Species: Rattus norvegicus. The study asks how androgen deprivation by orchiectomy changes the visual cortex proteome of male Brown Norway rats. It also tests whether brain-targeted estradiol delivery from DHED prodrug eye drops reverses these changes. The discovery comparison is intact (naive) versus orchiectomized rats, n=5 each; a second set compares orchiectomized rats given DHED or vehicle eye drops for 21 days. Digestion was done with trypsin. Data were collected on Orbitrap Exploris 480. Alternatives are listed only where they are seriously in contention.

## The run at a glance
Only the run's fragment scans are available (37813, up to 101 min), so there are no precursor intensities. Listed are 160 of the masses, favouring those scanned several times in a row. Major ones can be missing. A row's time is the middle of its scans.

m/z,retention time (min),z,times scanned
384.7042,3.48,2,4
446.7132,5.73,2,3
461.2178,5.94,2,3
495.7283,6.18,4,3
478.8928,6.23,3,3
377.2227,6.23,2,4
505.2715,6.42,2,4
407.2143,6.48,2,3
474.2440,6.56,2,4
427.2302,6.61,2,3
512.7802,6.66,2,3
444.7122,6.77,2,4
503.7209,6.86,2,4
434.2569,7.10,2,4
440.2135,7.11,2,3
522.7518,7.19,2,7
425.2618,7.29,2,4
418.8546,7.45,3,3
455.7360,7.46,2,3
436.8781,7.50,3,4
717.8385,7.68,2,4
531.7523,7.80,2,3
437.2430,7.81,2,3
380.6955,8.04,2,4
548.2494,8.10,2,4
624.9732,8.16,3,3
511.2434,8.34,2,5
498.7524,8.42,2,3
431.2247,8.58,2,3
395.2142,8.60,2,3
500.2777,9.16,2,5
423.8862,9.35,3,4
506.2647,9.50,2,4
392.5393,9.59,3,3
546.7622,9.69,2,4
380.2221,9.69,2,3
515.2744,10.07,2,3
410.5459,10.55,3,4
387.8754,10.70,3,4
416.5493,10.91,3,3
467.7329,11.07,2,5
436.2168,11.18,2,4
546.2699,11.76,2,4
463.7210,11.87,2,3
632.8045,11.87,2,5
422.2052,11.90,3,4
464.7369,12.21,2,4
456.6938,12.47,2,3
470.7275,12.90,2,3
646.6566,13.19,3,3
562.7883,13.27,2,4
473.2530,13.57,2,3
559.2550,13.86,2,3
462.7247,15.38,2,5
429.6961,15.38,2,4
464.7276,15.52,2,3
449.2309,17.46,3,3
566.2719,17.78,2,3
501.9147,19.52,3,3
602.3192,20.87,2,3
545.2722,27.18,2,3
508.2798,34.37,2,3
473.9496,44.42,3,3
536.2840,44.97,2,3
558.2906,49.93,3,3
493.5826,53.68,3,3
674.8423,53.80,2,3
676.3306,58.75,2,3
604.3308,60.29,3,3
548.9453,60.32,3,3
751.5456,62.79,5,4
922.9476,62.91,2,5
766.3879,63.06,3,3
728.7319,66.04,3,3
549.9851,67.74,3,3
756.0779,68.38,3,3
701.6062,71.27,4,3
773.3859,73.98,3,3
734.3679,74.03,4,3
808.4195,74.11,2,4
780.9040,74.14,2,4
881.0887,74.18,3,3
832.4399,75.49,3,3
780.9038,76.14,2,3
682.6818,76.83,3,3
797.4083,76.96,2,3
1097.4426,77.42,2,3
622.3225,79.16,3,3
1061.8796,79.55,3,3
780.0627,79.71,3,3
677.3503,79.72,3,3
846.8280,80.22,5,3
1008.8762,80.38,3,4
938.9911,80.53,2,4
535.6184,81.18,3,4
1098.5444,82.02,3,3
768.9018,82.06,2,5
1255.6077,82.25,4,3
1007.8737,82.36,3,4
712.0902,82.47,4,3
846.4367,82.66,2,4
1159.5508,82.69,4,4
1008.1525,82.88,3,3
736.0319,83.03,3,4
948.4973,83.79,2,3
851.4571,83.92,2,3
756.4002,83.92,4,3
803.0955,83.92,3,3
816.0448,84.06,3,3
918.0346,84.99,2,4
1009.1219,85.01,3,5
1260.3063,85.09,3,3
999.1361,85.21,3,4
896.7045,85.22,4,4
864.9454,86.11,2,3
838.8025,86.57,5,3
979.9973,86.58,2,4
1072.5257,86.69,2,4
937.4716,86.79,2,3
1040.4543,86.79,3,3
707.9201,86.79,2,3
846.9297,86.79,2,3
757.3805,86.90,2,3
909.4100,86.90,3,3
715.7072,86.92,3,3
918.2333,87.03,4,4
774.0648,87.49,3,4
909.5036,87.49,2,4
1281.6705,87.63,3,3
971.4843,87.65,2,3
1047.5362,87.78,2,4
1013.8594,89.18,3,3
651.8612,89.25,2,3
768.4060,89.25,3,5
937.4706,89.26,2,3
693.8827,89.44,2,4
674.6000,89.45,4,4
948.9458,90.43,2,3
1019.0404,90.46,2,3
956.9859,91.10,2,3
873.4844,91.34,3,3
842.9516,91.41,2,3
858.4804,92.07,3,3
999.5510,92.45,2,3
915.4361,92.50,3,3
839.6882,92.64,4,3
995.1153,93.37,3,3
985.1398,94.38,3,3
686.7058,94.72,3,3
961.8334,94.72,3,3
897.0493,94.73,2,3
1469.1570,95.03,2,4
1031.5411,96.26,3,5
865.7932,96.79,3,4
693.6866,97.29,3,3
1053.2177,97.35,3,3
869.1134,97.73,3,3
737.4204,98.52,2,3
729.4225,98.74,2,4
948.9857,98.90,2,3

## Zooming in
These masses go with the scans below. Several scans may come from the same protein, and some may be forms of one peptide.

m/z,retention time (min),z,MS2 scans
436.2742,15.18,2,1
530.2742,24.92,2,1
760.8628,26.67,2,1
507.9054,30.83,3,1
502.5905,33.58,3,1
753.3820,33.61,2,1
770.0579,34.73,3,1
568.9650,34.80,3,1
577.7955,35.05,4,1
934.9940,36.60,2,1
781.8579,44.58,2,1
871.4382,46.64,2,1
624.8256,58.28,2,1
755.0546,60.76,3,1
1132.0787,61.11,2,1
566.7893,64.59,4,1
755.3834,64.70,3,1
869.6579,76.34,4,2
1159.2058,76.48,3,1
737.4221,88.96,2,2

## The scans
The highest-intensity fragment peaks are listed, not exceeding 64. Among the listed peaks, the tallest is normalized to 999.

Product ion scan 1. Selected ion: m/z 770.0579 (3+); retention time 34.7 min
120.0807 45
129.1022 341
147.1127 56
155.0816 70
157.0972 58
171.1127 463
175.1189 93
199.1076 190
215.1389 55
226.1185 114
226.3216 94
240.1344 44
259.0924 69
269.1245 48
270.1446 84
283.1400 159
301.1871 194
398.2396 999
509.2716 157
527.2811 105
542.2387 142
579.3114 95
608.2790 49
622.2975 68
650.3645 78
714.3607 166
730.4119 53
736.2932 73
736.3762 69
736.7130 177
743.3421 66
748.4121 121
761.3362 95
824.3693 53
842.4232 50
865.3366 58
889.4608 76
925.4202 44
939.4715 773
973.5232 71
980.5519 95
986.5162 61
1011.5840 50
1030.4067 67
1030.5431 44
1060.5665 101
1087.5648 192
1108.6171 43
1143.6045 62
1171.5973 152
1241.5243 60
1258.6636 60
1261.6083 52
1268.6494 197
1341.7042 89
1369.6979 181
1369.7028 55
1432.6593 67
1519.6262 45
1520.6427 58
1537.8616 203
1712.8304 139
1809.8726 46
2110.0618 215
Fragment annotation: y1-H2O 129.1022 | y1 147.1127 | int GP 155.0816 | a2 171.1127 | b2 199.1076 | int PQ 226.1185 | int GGPG 269.1245 | int PQG 283.1400 | y3 301.1871 | y4 398.2396 | y5-NH3 509.2716 | int PQGMQ 542.2387 | y7 714.3607 | y22 3+ 736.3762 | y22 3+ iso1 736.7130 | b7 748.4121 | y8 842.4232 | y9 939.4715 | b9 973.5232 | b10 1030.5431 | b11 1087.5648 | y13-NH3 1261.6083 | a14 1341.7042 | b14 1369.6979 | y21 2110.0618
Peptide call: TPPQRPAPQGGPGQPQGMQPPGK
Est. probability: 99%
Competing matches: none close
From: Synapsin-2 (Syn2, Q63537)

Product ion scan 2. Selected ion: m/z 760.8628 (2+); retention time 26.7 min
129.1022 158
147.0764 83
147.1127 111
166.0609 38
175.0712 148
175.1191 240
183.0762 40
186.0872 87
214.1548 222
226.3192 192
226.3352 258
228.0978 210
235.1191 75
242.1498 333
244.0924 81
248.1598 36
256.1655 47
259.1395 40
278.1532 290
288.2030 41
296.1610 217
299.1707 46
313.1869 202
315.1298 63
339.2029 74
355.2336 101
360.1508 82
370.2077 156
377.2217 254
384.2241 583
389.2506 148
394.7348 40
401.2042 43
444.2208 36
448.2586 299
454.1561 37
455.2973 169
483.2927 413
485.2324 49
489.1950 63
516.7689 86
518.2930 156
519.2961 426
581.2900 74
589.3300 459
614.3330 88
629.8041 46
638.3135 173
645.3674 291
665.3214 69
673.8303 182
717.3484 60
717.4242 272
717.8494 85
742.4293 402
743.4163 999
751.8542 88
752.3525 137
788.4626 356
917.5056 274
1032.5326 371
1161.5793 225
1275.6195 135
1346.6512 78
Fragment annotation: a2 147.0764 | b2 175.0712 | y1 175.1191 | b3-H2O 228.0978 | y2 288.2030 | int ANE 315.1298 | b4 360.1508 | y3 389.2506 | y7 2+ 394.7348 | b5 489.1950 | y9 2+ 516.7689 | y4 518.2930 | y10 2+ 581.2900 | y5 589.3300 | y11-NH3 2+ 629.8041 | y11 2+ 638.3135 | y12-NH3 2+ 665.3214 | y12 2+ 673.8303 | y13 2+ 717.3484 | y6 717.4242 | y13 2+ iso1 717.8494 | precursor-H2O 2+ 751.8542 | precursor-NH3 2+ 752.3525 | y7 788.4626 | y8 917.5056 | y9 1032.5326 | y10 1161.5793 | y11 1275.6195 | y12 1346.6512
Peptide call: SSANEDEAKAETIR
Est. probability: 99%
Competing matches: none close
From: Synapsin-2 (Syn2, Q63537)

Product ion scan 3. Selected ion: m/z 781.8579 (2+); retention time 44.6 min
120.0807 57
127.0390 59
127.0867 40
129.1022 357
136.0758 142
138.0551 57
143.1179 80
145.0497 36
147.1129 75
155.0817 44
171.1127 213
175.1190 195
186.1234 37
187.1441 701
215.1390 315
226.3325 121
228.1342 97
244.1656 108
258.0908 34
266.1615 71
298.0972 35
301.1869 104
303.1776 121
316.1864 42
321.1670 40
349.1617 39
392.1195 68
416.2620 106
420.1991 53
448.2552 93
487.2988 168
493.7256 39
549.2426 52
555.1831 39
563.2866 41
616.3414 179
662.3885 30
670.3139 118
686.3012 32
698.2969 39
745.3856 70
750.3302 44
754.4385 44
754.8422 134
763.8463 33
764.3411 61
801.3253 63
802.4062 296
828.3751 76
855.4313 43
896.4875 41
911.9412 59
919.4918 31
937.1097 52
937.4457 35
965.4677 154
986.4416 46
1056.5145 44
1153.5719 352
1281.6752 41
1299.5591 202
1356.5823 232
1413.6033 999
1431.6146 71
Fragment annotation: a2 143.1179 | b2 171.1127 | y1 175.1190 | y2 303.1776 | y3 416.2620 | y12-H2O 1431.6146
Peptide call: IGDELDNNM[+15.9949]ELQR
Est. probability: 90%
Competing matches: none close
From: Apoptosis regulator BAX (rCG_54570, A6JB36)
Looks chimeric with: TLTPGGHAEHDGKPFC[+57.0215]HKPC[+57.0215]YATLFGPK, charge 4, m/z 781.63; its peaks: y1 147.1129 | b2 215.1390 | y2 244.1656 | y3 301.1869 | b3 316.1864 | y4 448.2552 | y6 662.3885 | y8 896.4875 | y9 1056.5145 | y10 1153.5719

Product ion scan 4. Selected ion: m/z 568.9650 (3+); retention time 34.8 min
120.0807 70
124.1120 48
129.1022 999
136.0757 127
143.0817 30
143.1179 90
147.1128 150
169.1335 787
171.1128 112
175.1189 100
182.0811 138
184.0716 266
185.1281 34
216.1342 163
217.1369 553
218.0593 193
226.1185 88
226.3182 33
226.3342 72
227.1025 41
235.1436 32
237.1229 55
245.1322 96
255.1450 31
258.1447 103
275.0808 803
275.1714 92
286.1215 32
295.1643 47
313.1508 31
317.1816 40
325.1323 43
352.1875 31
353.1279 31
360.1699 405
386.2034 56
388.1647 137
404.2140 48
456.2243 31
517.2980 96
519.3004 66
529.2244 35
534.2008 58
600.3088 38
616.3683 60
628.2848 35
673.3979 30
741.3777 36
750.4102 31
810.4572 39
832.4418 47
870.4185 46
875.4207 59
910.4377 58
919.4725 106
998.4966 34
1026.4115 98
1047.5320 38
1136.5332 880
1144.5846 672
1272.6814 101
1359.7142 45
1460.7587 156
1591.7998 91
Fragment annotation: y1-H2O 129.1022 | y1 147.1128 | a2 217.1369 | b2 245.1322 | y2-NH3 258.1447 | y2 275.1714 | int PQS 313.1508 | int TSK 317.1816 | y3-H2O 386.2034 | y3 404.2140 | y4 517.2980 | int PQSSE 529.2244 | y5 616.3683 | y7 832.4418 | y8 919.4725 | y9 1047.5320 | y10 1144.5846 | y11 1272.6814 | y12 1359.7142 | y13 1460.7587 | y14 1591.7998
Peptide call: LMTSKPQSSEVLEQK
Est. probability: 99%
Competing matches: none close
From: NADH:ubiquinone oxidoreductase subunit V3 (Ndufv3, G3V644)

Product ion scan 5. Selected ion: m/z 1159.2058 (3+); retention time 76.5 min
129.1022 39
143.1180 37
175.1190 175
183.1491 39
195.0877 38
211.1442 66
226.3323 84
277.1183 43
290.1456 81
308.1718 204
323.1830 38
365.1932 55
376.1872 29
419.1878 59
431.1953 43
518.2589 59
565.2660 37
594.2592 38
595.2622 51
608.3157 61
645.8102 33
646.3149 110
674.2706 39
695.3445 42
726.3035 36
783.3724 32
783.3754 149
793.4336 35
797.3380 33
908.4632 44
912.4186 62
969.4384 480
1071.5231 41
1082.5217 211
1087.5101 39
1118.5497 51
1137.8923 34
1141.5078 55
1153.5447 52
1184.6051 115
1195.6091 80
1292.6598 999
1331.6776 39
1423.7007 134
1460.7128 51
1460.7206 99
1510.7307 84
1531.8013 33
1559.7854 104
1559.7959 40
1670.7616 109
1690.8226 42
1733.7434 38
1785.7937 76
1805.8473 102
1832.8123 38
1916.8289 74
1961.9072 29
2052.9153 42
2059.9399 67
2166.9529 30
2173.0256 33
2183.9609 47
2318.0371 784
Fragment annotation: a2 143.1180 | y1 175.1190 | int PL-CO 183.1491 | int HG 195.0877 | int PL 211.1442 | int FE 277.1183 | y2 290.1456 | b3 308.1718 | int HGK 323.1830 | b4 365.1932 | int FEV 376.1872 | y3 419.1878 | y4 518.2589 | b6 608.3157 | y5 646.3149 | y6 783.3754 | b8 793.4336 | b9 908.4632 | y7 912.4186 | y8 969.4384 | b10 1071.5231 | y9 1082.5217 | b11 1184.6051 | y10 1195.6091 | y11 1292.6598 | b12 1331.6776 | y12 1423.7007 | b13 1460.7206 | y13 1510.7307 | b14 1559.7854 | y14 1670.7616 | b15 1690.8226 | y15 1785.7937 | b16 1805.8473 | y16 1916.8289 | b18 2052.9153 | b19 2183.9609
Peptide call: AVHGKDGKDYIFEVMDC[+57.0215]SMPLIGEHQVEDR
Est. probability: 99%
Competing matches: none close
From: Synapsin-2 (Syn2, Q63537)

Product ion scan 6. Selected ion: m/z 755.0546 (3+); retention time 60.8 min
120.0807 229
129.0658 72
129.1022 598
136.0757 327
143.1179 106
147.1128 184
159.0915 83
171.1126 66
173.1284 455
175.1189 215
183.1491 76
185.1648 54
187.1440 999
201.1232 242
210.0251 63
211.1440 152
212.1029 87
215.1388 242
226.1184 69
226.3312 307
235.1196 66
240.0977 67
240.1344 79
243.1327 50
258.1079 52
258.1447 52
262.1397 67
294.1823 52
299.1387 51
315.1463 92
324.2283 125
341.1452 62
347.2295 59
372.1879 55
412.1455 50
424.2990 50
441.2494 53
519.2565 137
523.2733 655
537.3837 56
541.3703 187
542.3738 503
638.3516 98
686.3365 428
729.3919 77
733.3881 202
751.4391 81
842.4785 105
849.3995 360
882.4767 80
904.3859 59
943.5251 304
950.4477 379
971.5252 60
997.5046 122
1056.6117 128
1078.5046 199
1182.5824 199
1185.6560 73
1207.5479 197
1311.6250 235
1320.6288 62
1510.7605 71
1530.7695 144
Fragment annotation: F immonium 120.0807 | Y immonium 136.0757 | int LG-CO 143.1179 | int LG 171.1126 | y1 175.1189 | int PL-CO 183.1491 | a2 187.1440 | int PL 211.1440 | int PN 212.1029 | b2 215.1388 | int EQ-H2O 240.0977 | int EK-H2O 240.1344 | int IE 243.1327 | int EQ 258.1079 | int EK 258.1447 | y4 2+ 262.1397 | int PLI 324.2283 | int GGEK 372.1879 | y4 523.2733 | y5 686.3365 | b7 733.3881 | y6 849.3995 | b9 943.5251 | y7 950.4477 | b10 1056.6117 | y8 1078.5046 | b11 1185.6560 | y9 1207.5479 | y10 1320.6288 | y12 1530.7695
Peptide call: TLGGEKFPLIEQTYYPNHR
Est. probability: 99%
Competing matches: none close
From: Synapsin-2 (Syn2, Q63537)

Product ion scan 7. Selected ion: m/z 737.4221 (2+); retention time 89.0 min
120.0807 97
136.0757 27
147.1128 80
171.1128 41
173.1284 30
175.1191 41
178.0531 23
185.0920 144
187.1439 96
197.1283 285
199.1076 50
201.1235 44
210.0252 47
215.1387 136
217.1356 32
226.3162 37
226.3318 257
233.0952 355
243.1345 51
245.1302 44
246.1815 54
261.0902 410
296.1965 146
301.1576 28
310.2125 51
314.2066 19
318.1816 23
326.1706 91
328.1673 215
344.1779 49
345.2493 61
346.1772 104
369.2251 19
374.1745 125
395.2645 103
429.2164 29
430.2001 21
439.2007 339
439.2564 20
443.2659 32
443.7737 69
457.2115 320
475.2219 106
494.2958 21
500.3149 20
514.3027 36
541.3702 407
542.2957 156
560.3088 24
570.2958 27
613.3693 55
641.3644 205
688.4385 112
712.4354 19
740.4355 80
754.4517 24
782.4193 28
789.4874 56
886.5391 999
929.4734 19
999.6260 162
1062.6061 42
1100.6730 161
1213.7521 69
Fragment annotation: F immonium 120.0807 | y1 147.1128 | int PT-CO 171.1128 | int LT-CO 187.1439 | int PV 197.1283 | int PT 199.1076 | int LT 215.1387 | int ML-CO 217.1356 | a2 233.0952 | int ML 245.1302 | y2 246.1815 | b2 261.0902 | int PVV 296.1965 | y3 345.2493 | a3 346.1772 | b3 374.1745 | int PVVV 395.2645 | int FPVV 443.2659 | y8 2+ 443.7737 | b4-H2O 457.2115 | b4 475.2219 | y9 2+ 500.3149 | y5 541.3702 | int PTFPV 542.2957 | b5-H2O 570.2958 | int PTFPVV 641.3644 | y6 688.4385 | y7 789.4874 | y8 886.5391 | y9 999.6260 | y10 1100.6730 | y11 1213.7521
Peptide call: EMLTLPTFPVVVK
Est. probability: 99%
Competing matches: none close
From: Synapsin-2 (Syn2, Q63537)

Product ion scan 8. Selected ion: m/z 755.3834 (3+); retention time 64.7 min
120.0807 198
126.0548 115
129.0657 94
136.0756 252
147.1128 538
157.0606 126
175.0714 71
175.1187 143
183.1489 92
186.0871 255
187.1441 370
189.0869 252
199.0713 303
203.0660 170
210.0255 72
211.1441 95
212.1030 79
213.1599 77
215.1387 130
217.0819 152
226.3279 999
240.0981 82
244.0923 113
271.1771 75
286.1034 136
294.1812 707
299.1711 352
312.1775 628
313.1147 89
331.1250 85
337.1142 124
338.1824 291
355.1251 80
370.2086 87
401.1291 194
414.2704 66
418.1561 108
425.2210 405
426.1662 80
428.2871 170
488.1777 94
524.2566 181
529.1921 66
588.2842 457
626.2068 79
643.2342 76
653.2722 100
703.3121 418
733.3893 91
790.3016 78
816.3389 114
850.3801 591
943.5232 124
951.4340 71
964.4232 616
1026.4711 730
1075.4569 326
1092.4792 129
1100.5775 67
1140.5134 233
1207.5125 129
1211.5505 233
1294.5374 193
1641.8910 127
Relative to scan 6, the neutral mass is about 0.99 Da heavier. Recurring here: scan 6's b2, b7, b9 and y1. Shifted by that mass: scan 6's y4 to 524.2566, y6 to 850.3801, y7 to 951.4340.
Fragment annotation: F immonium 120.0807 | Y immonium 136.0756 | y1 175.1187 | a2 187.1441 | b2 215.1387 | int GGE 244.0923 | y2 312.1775 | y4 524.2566 | b7 733.3893 | y6 850.3801 | b9 943.5232 | y7 951.4340
Peptide call: TLGGEKFPLIEQTYYPN[+0.9840]HR
Est. probability: 90%
Competing matches: none close
From: Synapsin-2 (Syn2, Q63537)

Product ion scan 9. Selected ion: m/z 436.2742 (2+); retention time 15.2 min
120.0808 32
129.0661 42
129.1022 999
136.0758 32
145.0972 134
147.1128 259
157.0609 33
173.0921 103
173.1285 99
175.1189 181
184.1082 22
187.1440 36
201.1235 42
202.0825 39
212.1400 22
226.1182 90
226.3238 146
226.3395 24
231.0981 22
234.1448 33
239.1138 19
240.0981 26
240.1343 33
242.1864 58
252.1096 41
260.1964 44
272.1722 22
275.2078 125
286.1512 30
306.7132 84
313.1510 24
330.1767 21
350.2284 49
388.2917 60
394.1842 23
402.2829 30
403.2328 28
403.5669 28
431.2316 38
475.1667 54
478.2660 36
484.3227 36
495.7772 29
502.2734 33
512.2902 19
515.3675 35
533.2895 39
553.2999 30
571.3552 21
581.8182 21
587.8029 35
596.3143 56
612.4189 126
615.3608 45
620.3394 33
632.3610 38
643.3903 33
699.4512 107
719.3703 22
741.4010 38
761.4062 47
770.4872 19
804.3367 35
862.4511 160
Fragment annotation: y1-H2O 129.1022 | a2 145.0972 | y1 147.1128 | b2 173.0921 | y5 2+ 306.7132 | y6 2+ 350.2284 | y3 402.2829 | y4 515.3675 | y5 612.4189 | y6 699.4512 | y7 770.4872
Peptide call: TASPLVRK
Est. probability: 90%
Competing matches: none close
From: NADH:ubiquinone oxidoreductase subunit V3 (Ndufv3, G3V644)
Looks chimeric with: LSNKTEEDIKK, charge 3, m/z 435.57; its peaks: b2 201.1235 | y2 275.2078 | y3 388.2917 | y5 632.3610 | y6 761.4062 | y7 862.4511

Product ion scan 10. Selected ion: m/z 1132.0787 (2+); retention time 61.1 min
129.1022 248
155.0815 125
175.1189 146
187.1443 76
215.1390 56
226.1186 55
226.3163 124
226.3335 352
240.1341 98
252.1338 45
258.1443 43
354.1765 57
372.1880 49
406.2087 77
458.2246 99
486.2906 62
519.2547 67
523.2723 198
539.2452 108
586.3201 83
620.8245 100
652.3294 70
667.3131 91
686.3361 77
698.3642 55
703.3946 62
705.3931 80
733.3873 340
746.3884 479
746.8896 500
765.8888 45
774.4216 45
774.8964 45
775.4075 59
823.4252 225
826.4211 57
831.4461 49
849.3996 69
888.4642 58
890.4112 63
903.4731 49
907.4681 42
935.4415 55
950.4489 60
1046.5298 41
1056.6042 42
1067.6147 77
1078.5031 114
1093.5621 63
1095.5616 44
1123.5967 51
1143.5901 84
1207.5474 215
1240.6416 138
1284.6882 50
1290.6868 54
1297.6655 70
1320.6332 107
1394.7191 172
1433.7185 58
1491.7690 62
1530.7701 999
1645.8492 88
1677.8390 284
Same neutral mass as scan 6, at another charge and at about the same time. The peaks in common include that scan's y4, y5, y6, y7, y8, y9, y10 and y12.
Fragment annotation: y1 175.1189 | a2 187.1443 | b2 215.1390 | int EK-H2O 240.1341 | int EK 258.1443 | int GGEK 372.1880 | b5 458.2246 | y4 523.2723 | b6 586.3201 | y5 686.3361 | a7 705.3931 | b7 733.3873 | y12 2+ 765.8888 | y6 849.3996 | y14 2+ 903.4731 | y7 950.4489 | b10 1056.6042 | y8 1078.5031 | y9 1207.5474 | y10 1320.6332 | y11 1433.7185 | y12 1530.7701 | y13 1677.8390
Peptide call: TLGGEKFPLIEQTYYPNHR
Est. probability: 99%
Competing matches: none close
From: Synapsin-2 (Syn2, Q63537)

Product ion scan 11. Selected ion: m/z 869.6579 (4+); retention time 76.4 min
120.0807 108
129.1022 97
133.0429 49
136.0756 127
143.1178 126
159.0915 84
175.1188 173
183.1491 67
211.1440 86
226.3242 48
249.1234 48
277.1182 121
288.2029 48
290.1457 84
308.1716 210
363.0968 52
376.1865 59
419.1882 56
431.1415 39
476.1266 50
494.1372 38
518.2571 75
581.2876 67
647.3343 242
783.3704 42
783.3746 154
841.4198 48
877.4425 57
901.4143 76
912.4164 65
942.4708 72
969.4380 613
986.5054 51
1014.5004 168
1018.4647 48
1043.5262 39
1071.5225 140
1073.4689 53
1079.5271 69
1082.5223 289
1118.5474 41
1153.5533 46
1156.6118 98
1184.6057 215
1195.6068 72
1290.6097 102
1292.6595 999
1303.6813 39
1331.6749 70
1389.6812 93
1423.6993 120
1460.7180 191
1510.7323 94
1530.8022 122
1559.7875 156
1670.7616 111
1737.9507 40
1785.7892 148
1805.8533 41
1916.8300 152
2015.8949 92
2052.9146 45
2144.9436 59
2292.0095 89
Same neutral mass as scan 5, at another charge and at about the same time. Shared peaks include that scan's y9, y10, y11, y12, y13, y14, y15 and y16.
Fragment annotation: F immonium 120.0807 | C(cam) immonium 133.0429 | Y immonium 136.0756 | a2 143.1178 | y1 175.1188 | int PL-CO 183.1491 | int PL 211.1440 | int FE-CO 249.1234 | int FE 277.1182 | y2 290.1457 | b3 308.1716 | int DC[+57.0215]S 363.0968 | int FEV 376.1865 | y3 419.1882 | int MDC[+57.0215]S 494.1372 | y4 518.2571 | y6 783.3746 | y7 912.4164 | y8 969.4380 | a10 1043.5262 | b10 1071.5225 | y9 1082.5223 | a11 1156.6118 | b11 1184.6057 | y10 1195.6068 | y11 1292.6595 | a12 1303.6813 | b12 1331.6749 | y12 1423.6993 | b13 1460.7180 | y13 1510.7323 | b14 1559.7875 | y14 1670.7616 | y15 1785.7892 | b16 1805.8533 | y16 1916.8300 | y17 2015.8949 | b18 2052.9146 | y18 2144.9436 | y19 2292.0095
Peptide call: AVHGKDGKDYIFEVMDC[+57.0215]SMPLIGEHQVEDR
Est. probability: 99%
Competing matches: none close
From: Synapsin-2 (Syn2, Q63537)

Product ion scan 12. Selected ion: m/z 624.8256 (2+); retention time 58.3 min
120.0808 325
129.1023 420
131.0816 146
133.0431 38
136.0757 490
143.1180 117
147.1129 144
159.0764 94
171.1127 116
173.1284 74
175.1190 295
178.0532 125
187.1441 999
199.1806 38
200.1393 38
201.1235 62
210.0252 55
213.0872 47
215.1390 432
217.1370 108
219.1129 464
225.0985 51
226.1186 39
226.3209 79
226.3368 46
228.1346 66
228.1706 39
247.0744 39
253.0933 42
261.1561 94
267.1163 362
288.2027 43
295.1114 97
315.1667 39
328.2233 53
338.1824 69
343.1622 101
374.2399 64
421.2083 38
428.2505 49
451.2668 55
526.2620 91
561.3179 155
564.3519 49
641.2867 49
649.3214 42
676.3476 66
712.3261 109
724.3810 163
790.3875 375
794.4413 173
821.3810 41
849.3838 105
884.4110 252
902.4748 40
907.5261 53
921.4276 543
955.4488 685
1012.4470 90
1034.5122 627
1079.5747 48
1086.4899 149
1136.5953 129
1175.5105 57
Fragment annotation: C(cam) immonium 133.0431 | y1 175.1190 | a2 187.1441 | b2 215.1390 | y2 288.2027 | b3 328.2233 | y4 561.3179 | y5 676.3476 | y6 790.3875 | y7 921.4276 | y8 1034.5122
Peptide call: TIIMNDC[+57.0215]IIR
Est. probability: 99%
Competing matches: none close
From: Dynactin subunit 5 (Dctn5, A0A8I6A5Z1)
Looks chimeric with: LGGDLGTYVINK, charge 2, m/z 625.34; its peaks: y1 147.1129 | b2 171.1127 | b3 228.1346 | y2 261.1561 | b4 343.1622 | y3 374.2399 | y7 794.4413 | y8 907.5261 | y10 1079.5747 | y11 1136.5953

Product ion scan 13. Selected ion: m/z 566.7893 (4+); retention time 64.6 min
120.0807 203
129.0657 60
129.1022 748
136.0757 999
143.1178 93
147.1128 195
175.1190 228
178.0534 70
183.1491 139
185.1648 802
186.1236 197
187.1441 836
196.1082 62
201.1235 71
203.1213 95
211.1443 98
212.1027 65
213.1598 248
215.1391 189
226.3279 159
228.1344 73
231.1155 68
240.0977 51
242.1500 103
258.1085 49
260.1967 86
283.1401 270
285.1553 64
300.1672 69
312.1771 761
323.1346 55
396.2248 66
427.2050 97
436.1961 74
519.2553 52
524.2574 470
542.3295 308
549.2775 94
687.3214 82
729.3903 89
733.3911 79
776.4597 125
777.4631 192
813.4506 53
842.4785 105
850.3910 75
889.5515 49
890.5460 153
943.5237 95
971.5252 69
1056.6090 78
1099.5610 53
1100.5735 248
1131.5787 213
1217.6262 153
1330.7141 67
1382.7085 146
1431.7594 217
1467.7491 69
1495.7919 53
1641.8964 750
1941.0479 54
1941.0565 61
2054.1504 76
The same neutral mass as scan 8, at another charge and at about the same time. Recurring here: that scan's b2, b7, b9, y1, y2, y4 and y6.
Fragment annotation: F immonium 120.0807 | Y immonium 136.0757 | y1 175.1190 | a2 187.1441 | b2 215.1391 | int LGG 228.1344 | y2 312.1771 | y3 427.2050 | y4 524.2574 | y5 687.3214 | b7 733.3911 | y6 850.3910 | b9 943.5237 | b10 1056.6090
Peptide call: TLGGEKFPLIEQTYYPN[+0.9840]HR
Est. probability: 99%
Competing matches: none close
From: Synapsin-2 (Syn2, Q63537)

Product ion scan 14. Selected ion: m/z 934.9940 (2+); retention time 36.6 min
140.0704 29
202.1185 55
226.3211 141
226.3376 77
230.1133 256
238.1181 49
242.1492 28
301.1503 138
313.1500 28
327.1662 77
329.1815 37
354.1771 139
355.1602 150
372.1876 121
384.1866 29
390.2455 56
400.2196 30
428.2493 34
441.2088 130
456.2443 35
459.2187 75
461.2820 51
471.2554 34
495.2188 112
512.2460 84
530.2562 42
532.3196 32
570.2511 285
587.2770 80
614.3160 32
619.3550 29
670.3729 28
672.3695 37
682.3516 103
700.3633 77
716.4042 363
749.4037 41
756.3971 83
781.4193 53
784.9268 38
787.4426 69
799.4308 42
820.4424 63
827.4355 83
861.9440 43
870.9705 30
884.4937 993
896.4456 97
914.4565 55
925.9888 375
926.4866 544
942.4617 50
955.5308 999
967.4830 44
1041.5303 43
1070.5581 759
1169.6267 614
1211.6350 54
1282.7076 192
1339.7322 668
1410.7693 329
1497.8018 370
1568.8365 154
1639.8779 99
Fragment annotation: a2 202.1185 | b2 230.1133 | int AGL 242.1492 | b3 301.1503 | int APSA 327.1662 | int SAGL 329.1815 | b4-H2O 354.1771 | b4-NH3 355.1602 | b4 372.1876 | y3 390.2455 | b5-H2O 441.2088 | b5 459.2187 | y4 461.2820 | b6-H2O 512.2460 | b6 530.2562 | y5 532.3196 | b7-NH3 570.2511 | b7 587.2770 | y6 619.3550 | y14 2+ 670.3729 | a8 672.3695 | b8-H2O 682.3516 | b8 700.3633 | y7 716.4042 | y16 2+ 749.4037 | b9-H2O 781.4193 | y17 2+ 784.9268 | y8 787.4426 | b9 799.4308 | y18 2+ 820.4424 | b19 2+ 861.9440 | y19 2+ 870.9705 | y9 884.4937 | b10-H2O 896.4456 | b10 914.4565 | precursor-H2O 2+ 925.9888 | precursor-NH3 2+ 926.4866 | y10 955.5308 | b11-H2O 967.4830 | y11 1070.5581 | y12 1169.6267 | y13 1282.7076 | y14 1339.7322 | y15 1410.7693 | y16 1497.8018 | y17 1568.8365 | y18 1639.8779
Peptide call: QTAASAGLVDAPAPSAASRK
Est. probability: 99%
Competing matches: none close
From: Synapsin-2 (Syn2, Q63537)

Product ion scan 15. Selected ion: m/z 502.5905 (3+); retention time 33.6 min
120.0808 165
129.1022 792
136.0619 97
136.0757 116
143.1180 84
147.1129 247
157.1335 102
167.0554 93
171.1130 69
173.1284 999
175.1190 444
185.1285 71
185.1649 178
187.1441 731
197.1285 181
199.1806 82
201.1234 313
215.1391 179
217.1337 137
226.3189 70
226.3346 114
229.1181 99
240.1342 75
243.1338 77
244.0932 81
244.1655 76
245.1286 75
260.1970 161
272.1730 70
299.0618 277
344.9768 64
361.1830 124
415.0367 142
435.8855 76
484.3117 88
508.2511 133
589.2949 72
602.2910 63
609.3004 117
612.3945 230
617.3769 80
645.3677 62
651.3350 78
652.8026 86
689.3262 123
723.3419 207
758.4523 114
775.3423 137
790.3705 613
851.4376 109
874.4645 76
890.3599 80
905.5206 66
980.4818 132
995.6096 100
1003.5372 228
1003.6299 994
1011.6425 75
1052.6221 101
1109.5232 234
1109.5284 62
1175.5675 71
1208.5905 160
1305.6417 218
Fragment annotation: F immonium 120.0808 | a2 173.1284 | y1 175.1190 | b2 201.1234 | y3 361.1830 | y11 3+ 435.8855 | y4 508.2511 | y5 609.3004 | y6 723.3419 | y7 851.4376 | y8 980.4818 | y9 1109.5232 | y10 1208.5905 | y11 1305.6417
Peptide call: TVPVEEKNTFGER
Est. probability: 99%
Competing matches: none close
From: NADH:ubiquinone oxidoreductase subunit V3 (Ndufv3, G3V644)

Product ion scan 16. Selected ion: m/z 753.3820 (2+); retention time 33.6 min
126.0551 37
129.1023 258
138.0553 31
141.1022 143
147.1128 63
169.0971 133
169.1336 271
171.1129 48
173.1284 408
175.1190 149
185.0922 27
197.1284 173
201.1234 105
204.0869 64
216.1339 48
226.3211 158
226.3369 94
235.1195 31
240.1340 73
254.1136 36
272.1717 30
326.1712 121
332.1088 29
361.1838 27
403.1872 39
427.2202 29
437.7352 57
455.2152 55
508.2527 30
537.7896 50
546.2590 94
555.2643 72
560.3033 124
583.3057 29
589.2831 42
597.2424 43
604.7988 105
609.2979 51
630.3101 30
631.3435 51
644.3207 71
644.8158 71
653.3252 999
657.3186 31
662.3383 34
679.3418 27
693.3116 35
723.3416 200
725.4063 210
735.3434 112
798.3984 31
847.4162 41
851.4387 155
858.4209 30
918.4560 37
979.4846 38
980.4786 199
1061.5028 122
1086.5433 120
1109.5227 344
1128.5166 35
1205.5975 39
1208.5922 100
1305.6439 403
Same neutral mass as scan 15, in a different charge state and at about the same time. The peaks in common include scan 15's y4, y5, y6, y7, y8, y9, y10 and y11.
Fragment annotation: int VP-CO 169.1336 | a2 173.1284 | y1 175.1190 | int VP 197.1284 | b2 201.1234 | int PVE 326.1712 | y3 361.1838 | int PVEE 455.2152 | y4 508.2527 | y9-H2O 2+ 546.2590 | y9 2+ 555.2643 | int PVEEK 583.3057 | y10 2+ 604.7988 | y5 609.2979 | y11-H2O 2+ 644.3207 | y11-NH3 2+ 644.8158 | y11 2+ 653.3252 | b12-H2O 2+ 657.3186 | y6 723.3416 | y7 851.4387 | y8 980.4786 | y9 1109.5227 | y10 1208.5922 | y11 1305.6439
Peptide call: TVPVEEKNTFGER
Est. probability: 99%
Competing matches: none close
From: NADH:ubiquinone oxidoreductase subunit V3 (Ndufv3, G3V644)

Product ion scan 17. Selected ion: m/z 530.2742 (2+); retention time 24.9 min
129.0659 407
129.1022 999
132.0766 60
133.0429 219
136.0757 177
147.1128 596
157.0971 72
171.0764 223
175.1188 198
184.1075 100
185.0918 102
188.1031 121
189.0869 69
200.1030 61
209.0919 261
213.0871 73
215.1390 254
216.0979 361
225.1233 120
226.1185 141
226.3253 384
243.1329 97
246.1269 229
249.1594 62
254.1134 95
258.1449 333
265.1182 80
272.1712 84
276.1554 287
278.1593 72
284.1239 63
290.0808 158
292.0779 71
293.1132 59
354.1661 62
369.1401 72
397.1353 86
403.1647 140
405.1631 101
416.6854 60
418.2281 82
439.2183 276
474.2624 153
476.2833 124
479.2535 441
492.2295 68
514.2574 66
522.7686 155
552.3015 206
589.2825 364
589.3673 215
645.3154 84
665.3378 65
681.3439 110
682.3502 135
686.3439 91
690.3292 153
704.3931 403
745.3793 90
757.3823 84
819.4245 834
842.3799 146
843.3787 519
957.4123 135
Fragment annotation: y1 175.1188 | y7 745.3793
Peptide call: VSQSGLSPER
Est. probability: 60%
Competing matches: YSKEYIEK [10%]
From: Probable proton-coupled zinc antiporter SLC30A3 (Slc30a3, Q6QIX3), if the peptide is right

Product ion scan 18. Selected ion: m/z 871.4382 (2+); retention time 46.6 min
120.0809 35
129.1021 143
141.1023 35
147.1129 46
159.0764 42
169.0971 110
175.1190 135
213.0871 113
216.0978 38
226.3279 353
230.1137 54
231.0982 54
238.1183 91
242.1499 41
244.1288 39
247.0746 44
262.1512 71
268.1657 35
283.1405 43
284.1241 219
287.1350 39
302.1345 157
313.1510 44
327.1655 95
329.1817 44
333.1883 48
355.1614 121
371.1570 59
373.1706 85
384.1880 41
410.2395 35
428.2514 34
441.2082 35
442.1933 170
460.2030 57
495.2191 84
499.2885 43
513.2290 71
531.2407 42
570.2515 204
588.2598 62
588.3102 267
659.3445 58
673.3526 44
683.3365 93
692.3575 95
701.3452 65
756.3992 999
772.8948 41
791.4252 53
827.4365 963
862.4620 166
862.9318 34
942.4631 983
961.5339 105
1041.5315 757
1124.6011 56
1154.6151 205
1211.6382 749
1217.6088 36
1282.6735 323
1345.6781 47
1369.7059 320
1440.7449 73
Fragment annotation: int AP-CO 141.1023 | int AS 159.0764 | int AP 169.0971 | y1 175.1190 | b2-H2O 213.0871 | int SAG 216.0978 | int AAS 230.1137 | b2 231.0982 | int AGL 242.1499 | int TAA 244.1288 | y2 262.1512 | b3-H2O 284.1241 | int ASAG 287.1350 | b3 302.1345 | int APSA 327.1655 | int SAGL 329.1817 | y3 333.1883 | b4-H2O 355.1614 | b4 373.1706 | b5-H2O 442.1933 | b5 460.2030 | b6-H2O 513.2290 | b6 531.2407 | b7-H2O 570.2515 | b7 588.2598 | y6 588.3102 | y7 659.3445 | a8 673.3526 | b8-H2O 683.3365 | b8 701.3452 | y8 756.3992 | y9 827.4365 | precursor-NH3 2+ 862.9318 | y10 942.4631 | y11 1041.5315 | y12 1154.6151 | y13 1211.6382 | y14 1282.6735 | y15 1369.7059 | y16 1440.7449
Peptide call: Q[+0.9840]TAASAGLVDAPAPSAASR
Est. probability: 99%
Competing matches: none close
From: Synapsin-2 (Syn2, Q63537)

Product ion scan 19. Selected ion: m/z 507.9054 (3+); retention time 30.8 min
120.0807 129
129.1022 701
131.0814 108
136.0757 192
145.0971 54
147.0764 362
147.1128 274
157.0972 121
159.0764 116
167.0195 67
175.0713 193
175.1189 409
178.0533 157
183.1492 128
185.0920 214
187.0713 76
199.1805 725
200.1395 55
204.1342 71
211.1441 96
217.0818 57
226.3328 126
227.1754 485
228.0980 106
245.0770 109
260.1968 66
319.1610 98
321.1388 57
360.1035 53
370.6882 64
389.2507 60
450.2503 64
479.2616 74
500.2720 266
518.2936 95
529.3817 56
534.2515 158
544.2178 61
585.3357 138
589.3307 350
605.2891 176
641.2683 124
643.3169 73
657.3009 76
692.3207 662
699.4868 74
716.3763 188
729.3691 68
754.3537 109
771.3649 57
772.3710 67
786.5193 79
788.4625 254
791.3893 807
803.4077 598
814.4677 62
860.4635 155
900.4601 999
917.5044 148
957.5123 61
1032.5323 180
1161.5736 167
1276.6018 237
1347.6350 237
Against scan 2, this peptide measures about 0.98 Da heavier. Recurring here: that scan's y1, y3, y4, y5, y7, y8, y9 and y10. Moved by the same mass: that scan's y11 to 1276.6018, y12 to 1347.6350.
Fragment annotation: a2 147.0764 | b2 175.0713 | y1 175.1189 | b3-H2O 228.0980 | int N[+0.9840]ED 360.1035 | y3 389.2507 | y8-H2O 2+ 450.2503 | y4 518.2936 | y5 589.3307 | y7 788.4625 | y8 917.5044 | y9 1032.5323 | y10 1161.5736 | y11 1276.6018 | y12 1347.6350
Peptide call: SSAN[+0.9840]EDEAKAETIR
Est. probability: 98%
Competing matches: none close
From: Synapsin-2 (Syn2, Q63537)

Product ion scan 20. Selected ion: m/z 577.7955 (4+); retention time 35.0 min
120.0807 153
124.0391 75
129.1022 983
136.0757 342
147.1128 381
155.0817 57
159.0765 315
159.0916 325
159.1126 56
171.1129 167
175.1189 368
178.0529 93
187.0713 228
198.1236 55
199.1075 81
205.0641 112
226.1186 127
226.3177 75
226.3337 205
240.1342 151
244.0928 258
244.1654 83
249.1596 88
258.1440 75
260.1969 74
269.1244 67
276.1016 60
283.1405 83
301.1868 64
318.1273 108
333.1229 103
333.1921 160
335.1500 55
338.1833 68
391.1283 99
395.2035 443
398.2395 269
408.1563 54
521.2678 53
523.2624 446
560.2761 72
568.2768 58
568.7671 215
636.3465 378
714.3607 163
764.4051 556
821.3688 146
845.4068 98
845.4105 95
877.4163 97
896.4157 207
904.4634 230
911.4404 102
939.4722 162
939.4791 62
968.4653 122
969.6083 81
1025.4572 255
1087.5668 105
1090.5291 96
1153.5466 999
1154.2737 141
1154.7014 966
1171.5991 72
The same neutral mass as scan 1, at another charge and at about the same time. The peaks in common include that scan's b2, b11, y1, y3, y4, y7 and y9.
Fragment annotation: y1-H2O 129.1022 | y1 147.1128 | a2 171.1129 | b2 199.1075 | y3 301.1868 | y4 398.2395 | y7 714.3607 | y9 939.4722 | b11 1087.5668
Peptide call: TPPQRPAPQGGPGQPQGMQPPGK
Est. probability: 90%
Competing matches: none close
From: Synapsin-2 (Syn2, Q63537)
Looks chimeric with: DAGM[+15.9949]QLQGYR, charge 2, m/z 577.77; its peaks: y1 175.1189 | b2 187.0713 | b3 244.0928 | y2 338.1833 | b4 391.1283 | y3 395.2035 | y4 523.2624 | y5 636.3465 | y6 764.4051 | y7 911.4404 | y8 968.4653

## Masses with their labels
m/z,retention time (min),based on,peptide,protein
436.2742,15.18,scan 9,TASPLVRK,Ndufv3
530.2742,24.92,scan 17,VSQSGLSPER (uncertain),"Slc30a3, if the peptide is right"
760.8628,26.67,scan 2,SSANEDEAKAETIR,Syn2
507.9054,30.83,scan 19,SSAN[+0.9840]EDEAKAETIR,Syn2
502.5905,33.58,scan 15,TVPVEEKNTFGER,Ndufv3
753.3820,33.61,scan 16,TVPVEEKNTFGER,Ndufv3
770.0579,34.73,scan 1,TPPQRPAPQGGPGQPQGMQPPGK,Syn2
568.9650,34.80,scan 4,LMTSKPQSSEVLEQK,Ndufv3
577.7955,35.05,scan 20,TPPQRPAPQGGPGQPQGMQPPGK,Syn2
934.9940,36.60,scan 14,QTAASAGLVDAPAPSAASRK,Syn2
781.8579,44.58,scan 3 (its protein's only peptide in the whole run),IGDELDNNM[+15.9949]ELQR,Apoptosis regulator BAX (A6JB36) (rests on one peptide)
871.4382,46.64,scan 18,Q[+0.9840]TAASAGLVDAPAPSAASR,Syn2
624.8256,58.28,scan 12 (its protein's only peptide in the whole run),TIIMNDC[+57.0215]IIR,Dctn5 (rests on one peptide)
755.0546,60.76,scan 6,TLGGEKFPLIEQTYYPNHR,Syn2
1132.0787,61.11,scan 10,TLGGEKFPLIEQTYYPNHR,Syn2
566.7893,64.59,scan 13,TLGGEKFPLIEQTYYPN[+0.9840]HR,Syn2
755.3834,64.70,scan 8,TLGGEKFPLIEQTYYPN[+0.9840]HR,Syn2
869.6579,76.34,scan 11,AVHGKDGKDYIFEVMDC[+57.0215]SMPLIGEHQVEDR,Syn2
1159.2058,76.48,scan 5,AVHGKDGKDYIFEVMDC[+57.0215]SMPLIGEHQVEDR,Syn2
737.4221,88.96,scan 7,EMLTLPTFPVVVK,Syn2

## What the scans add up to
- Scans 1, 2, 5, 6, 7, 8, 10, 11, 13, 14, 18, 19 and 20: 7 peptides of Synapsin-2 (Syn2, Q63537). These scans cover residues 94-113, 239-270, 375-404, 449-471 and 561-574 of its 586 residues.
- Scans 4, 9, 15 and 16: 3 peptides of NADH:ubiquinone oxidoreductase subunit V3 (Ndufv3, G3V644). These scans cover residues 237-251, 326-333 and 363-375 of its 458 residues.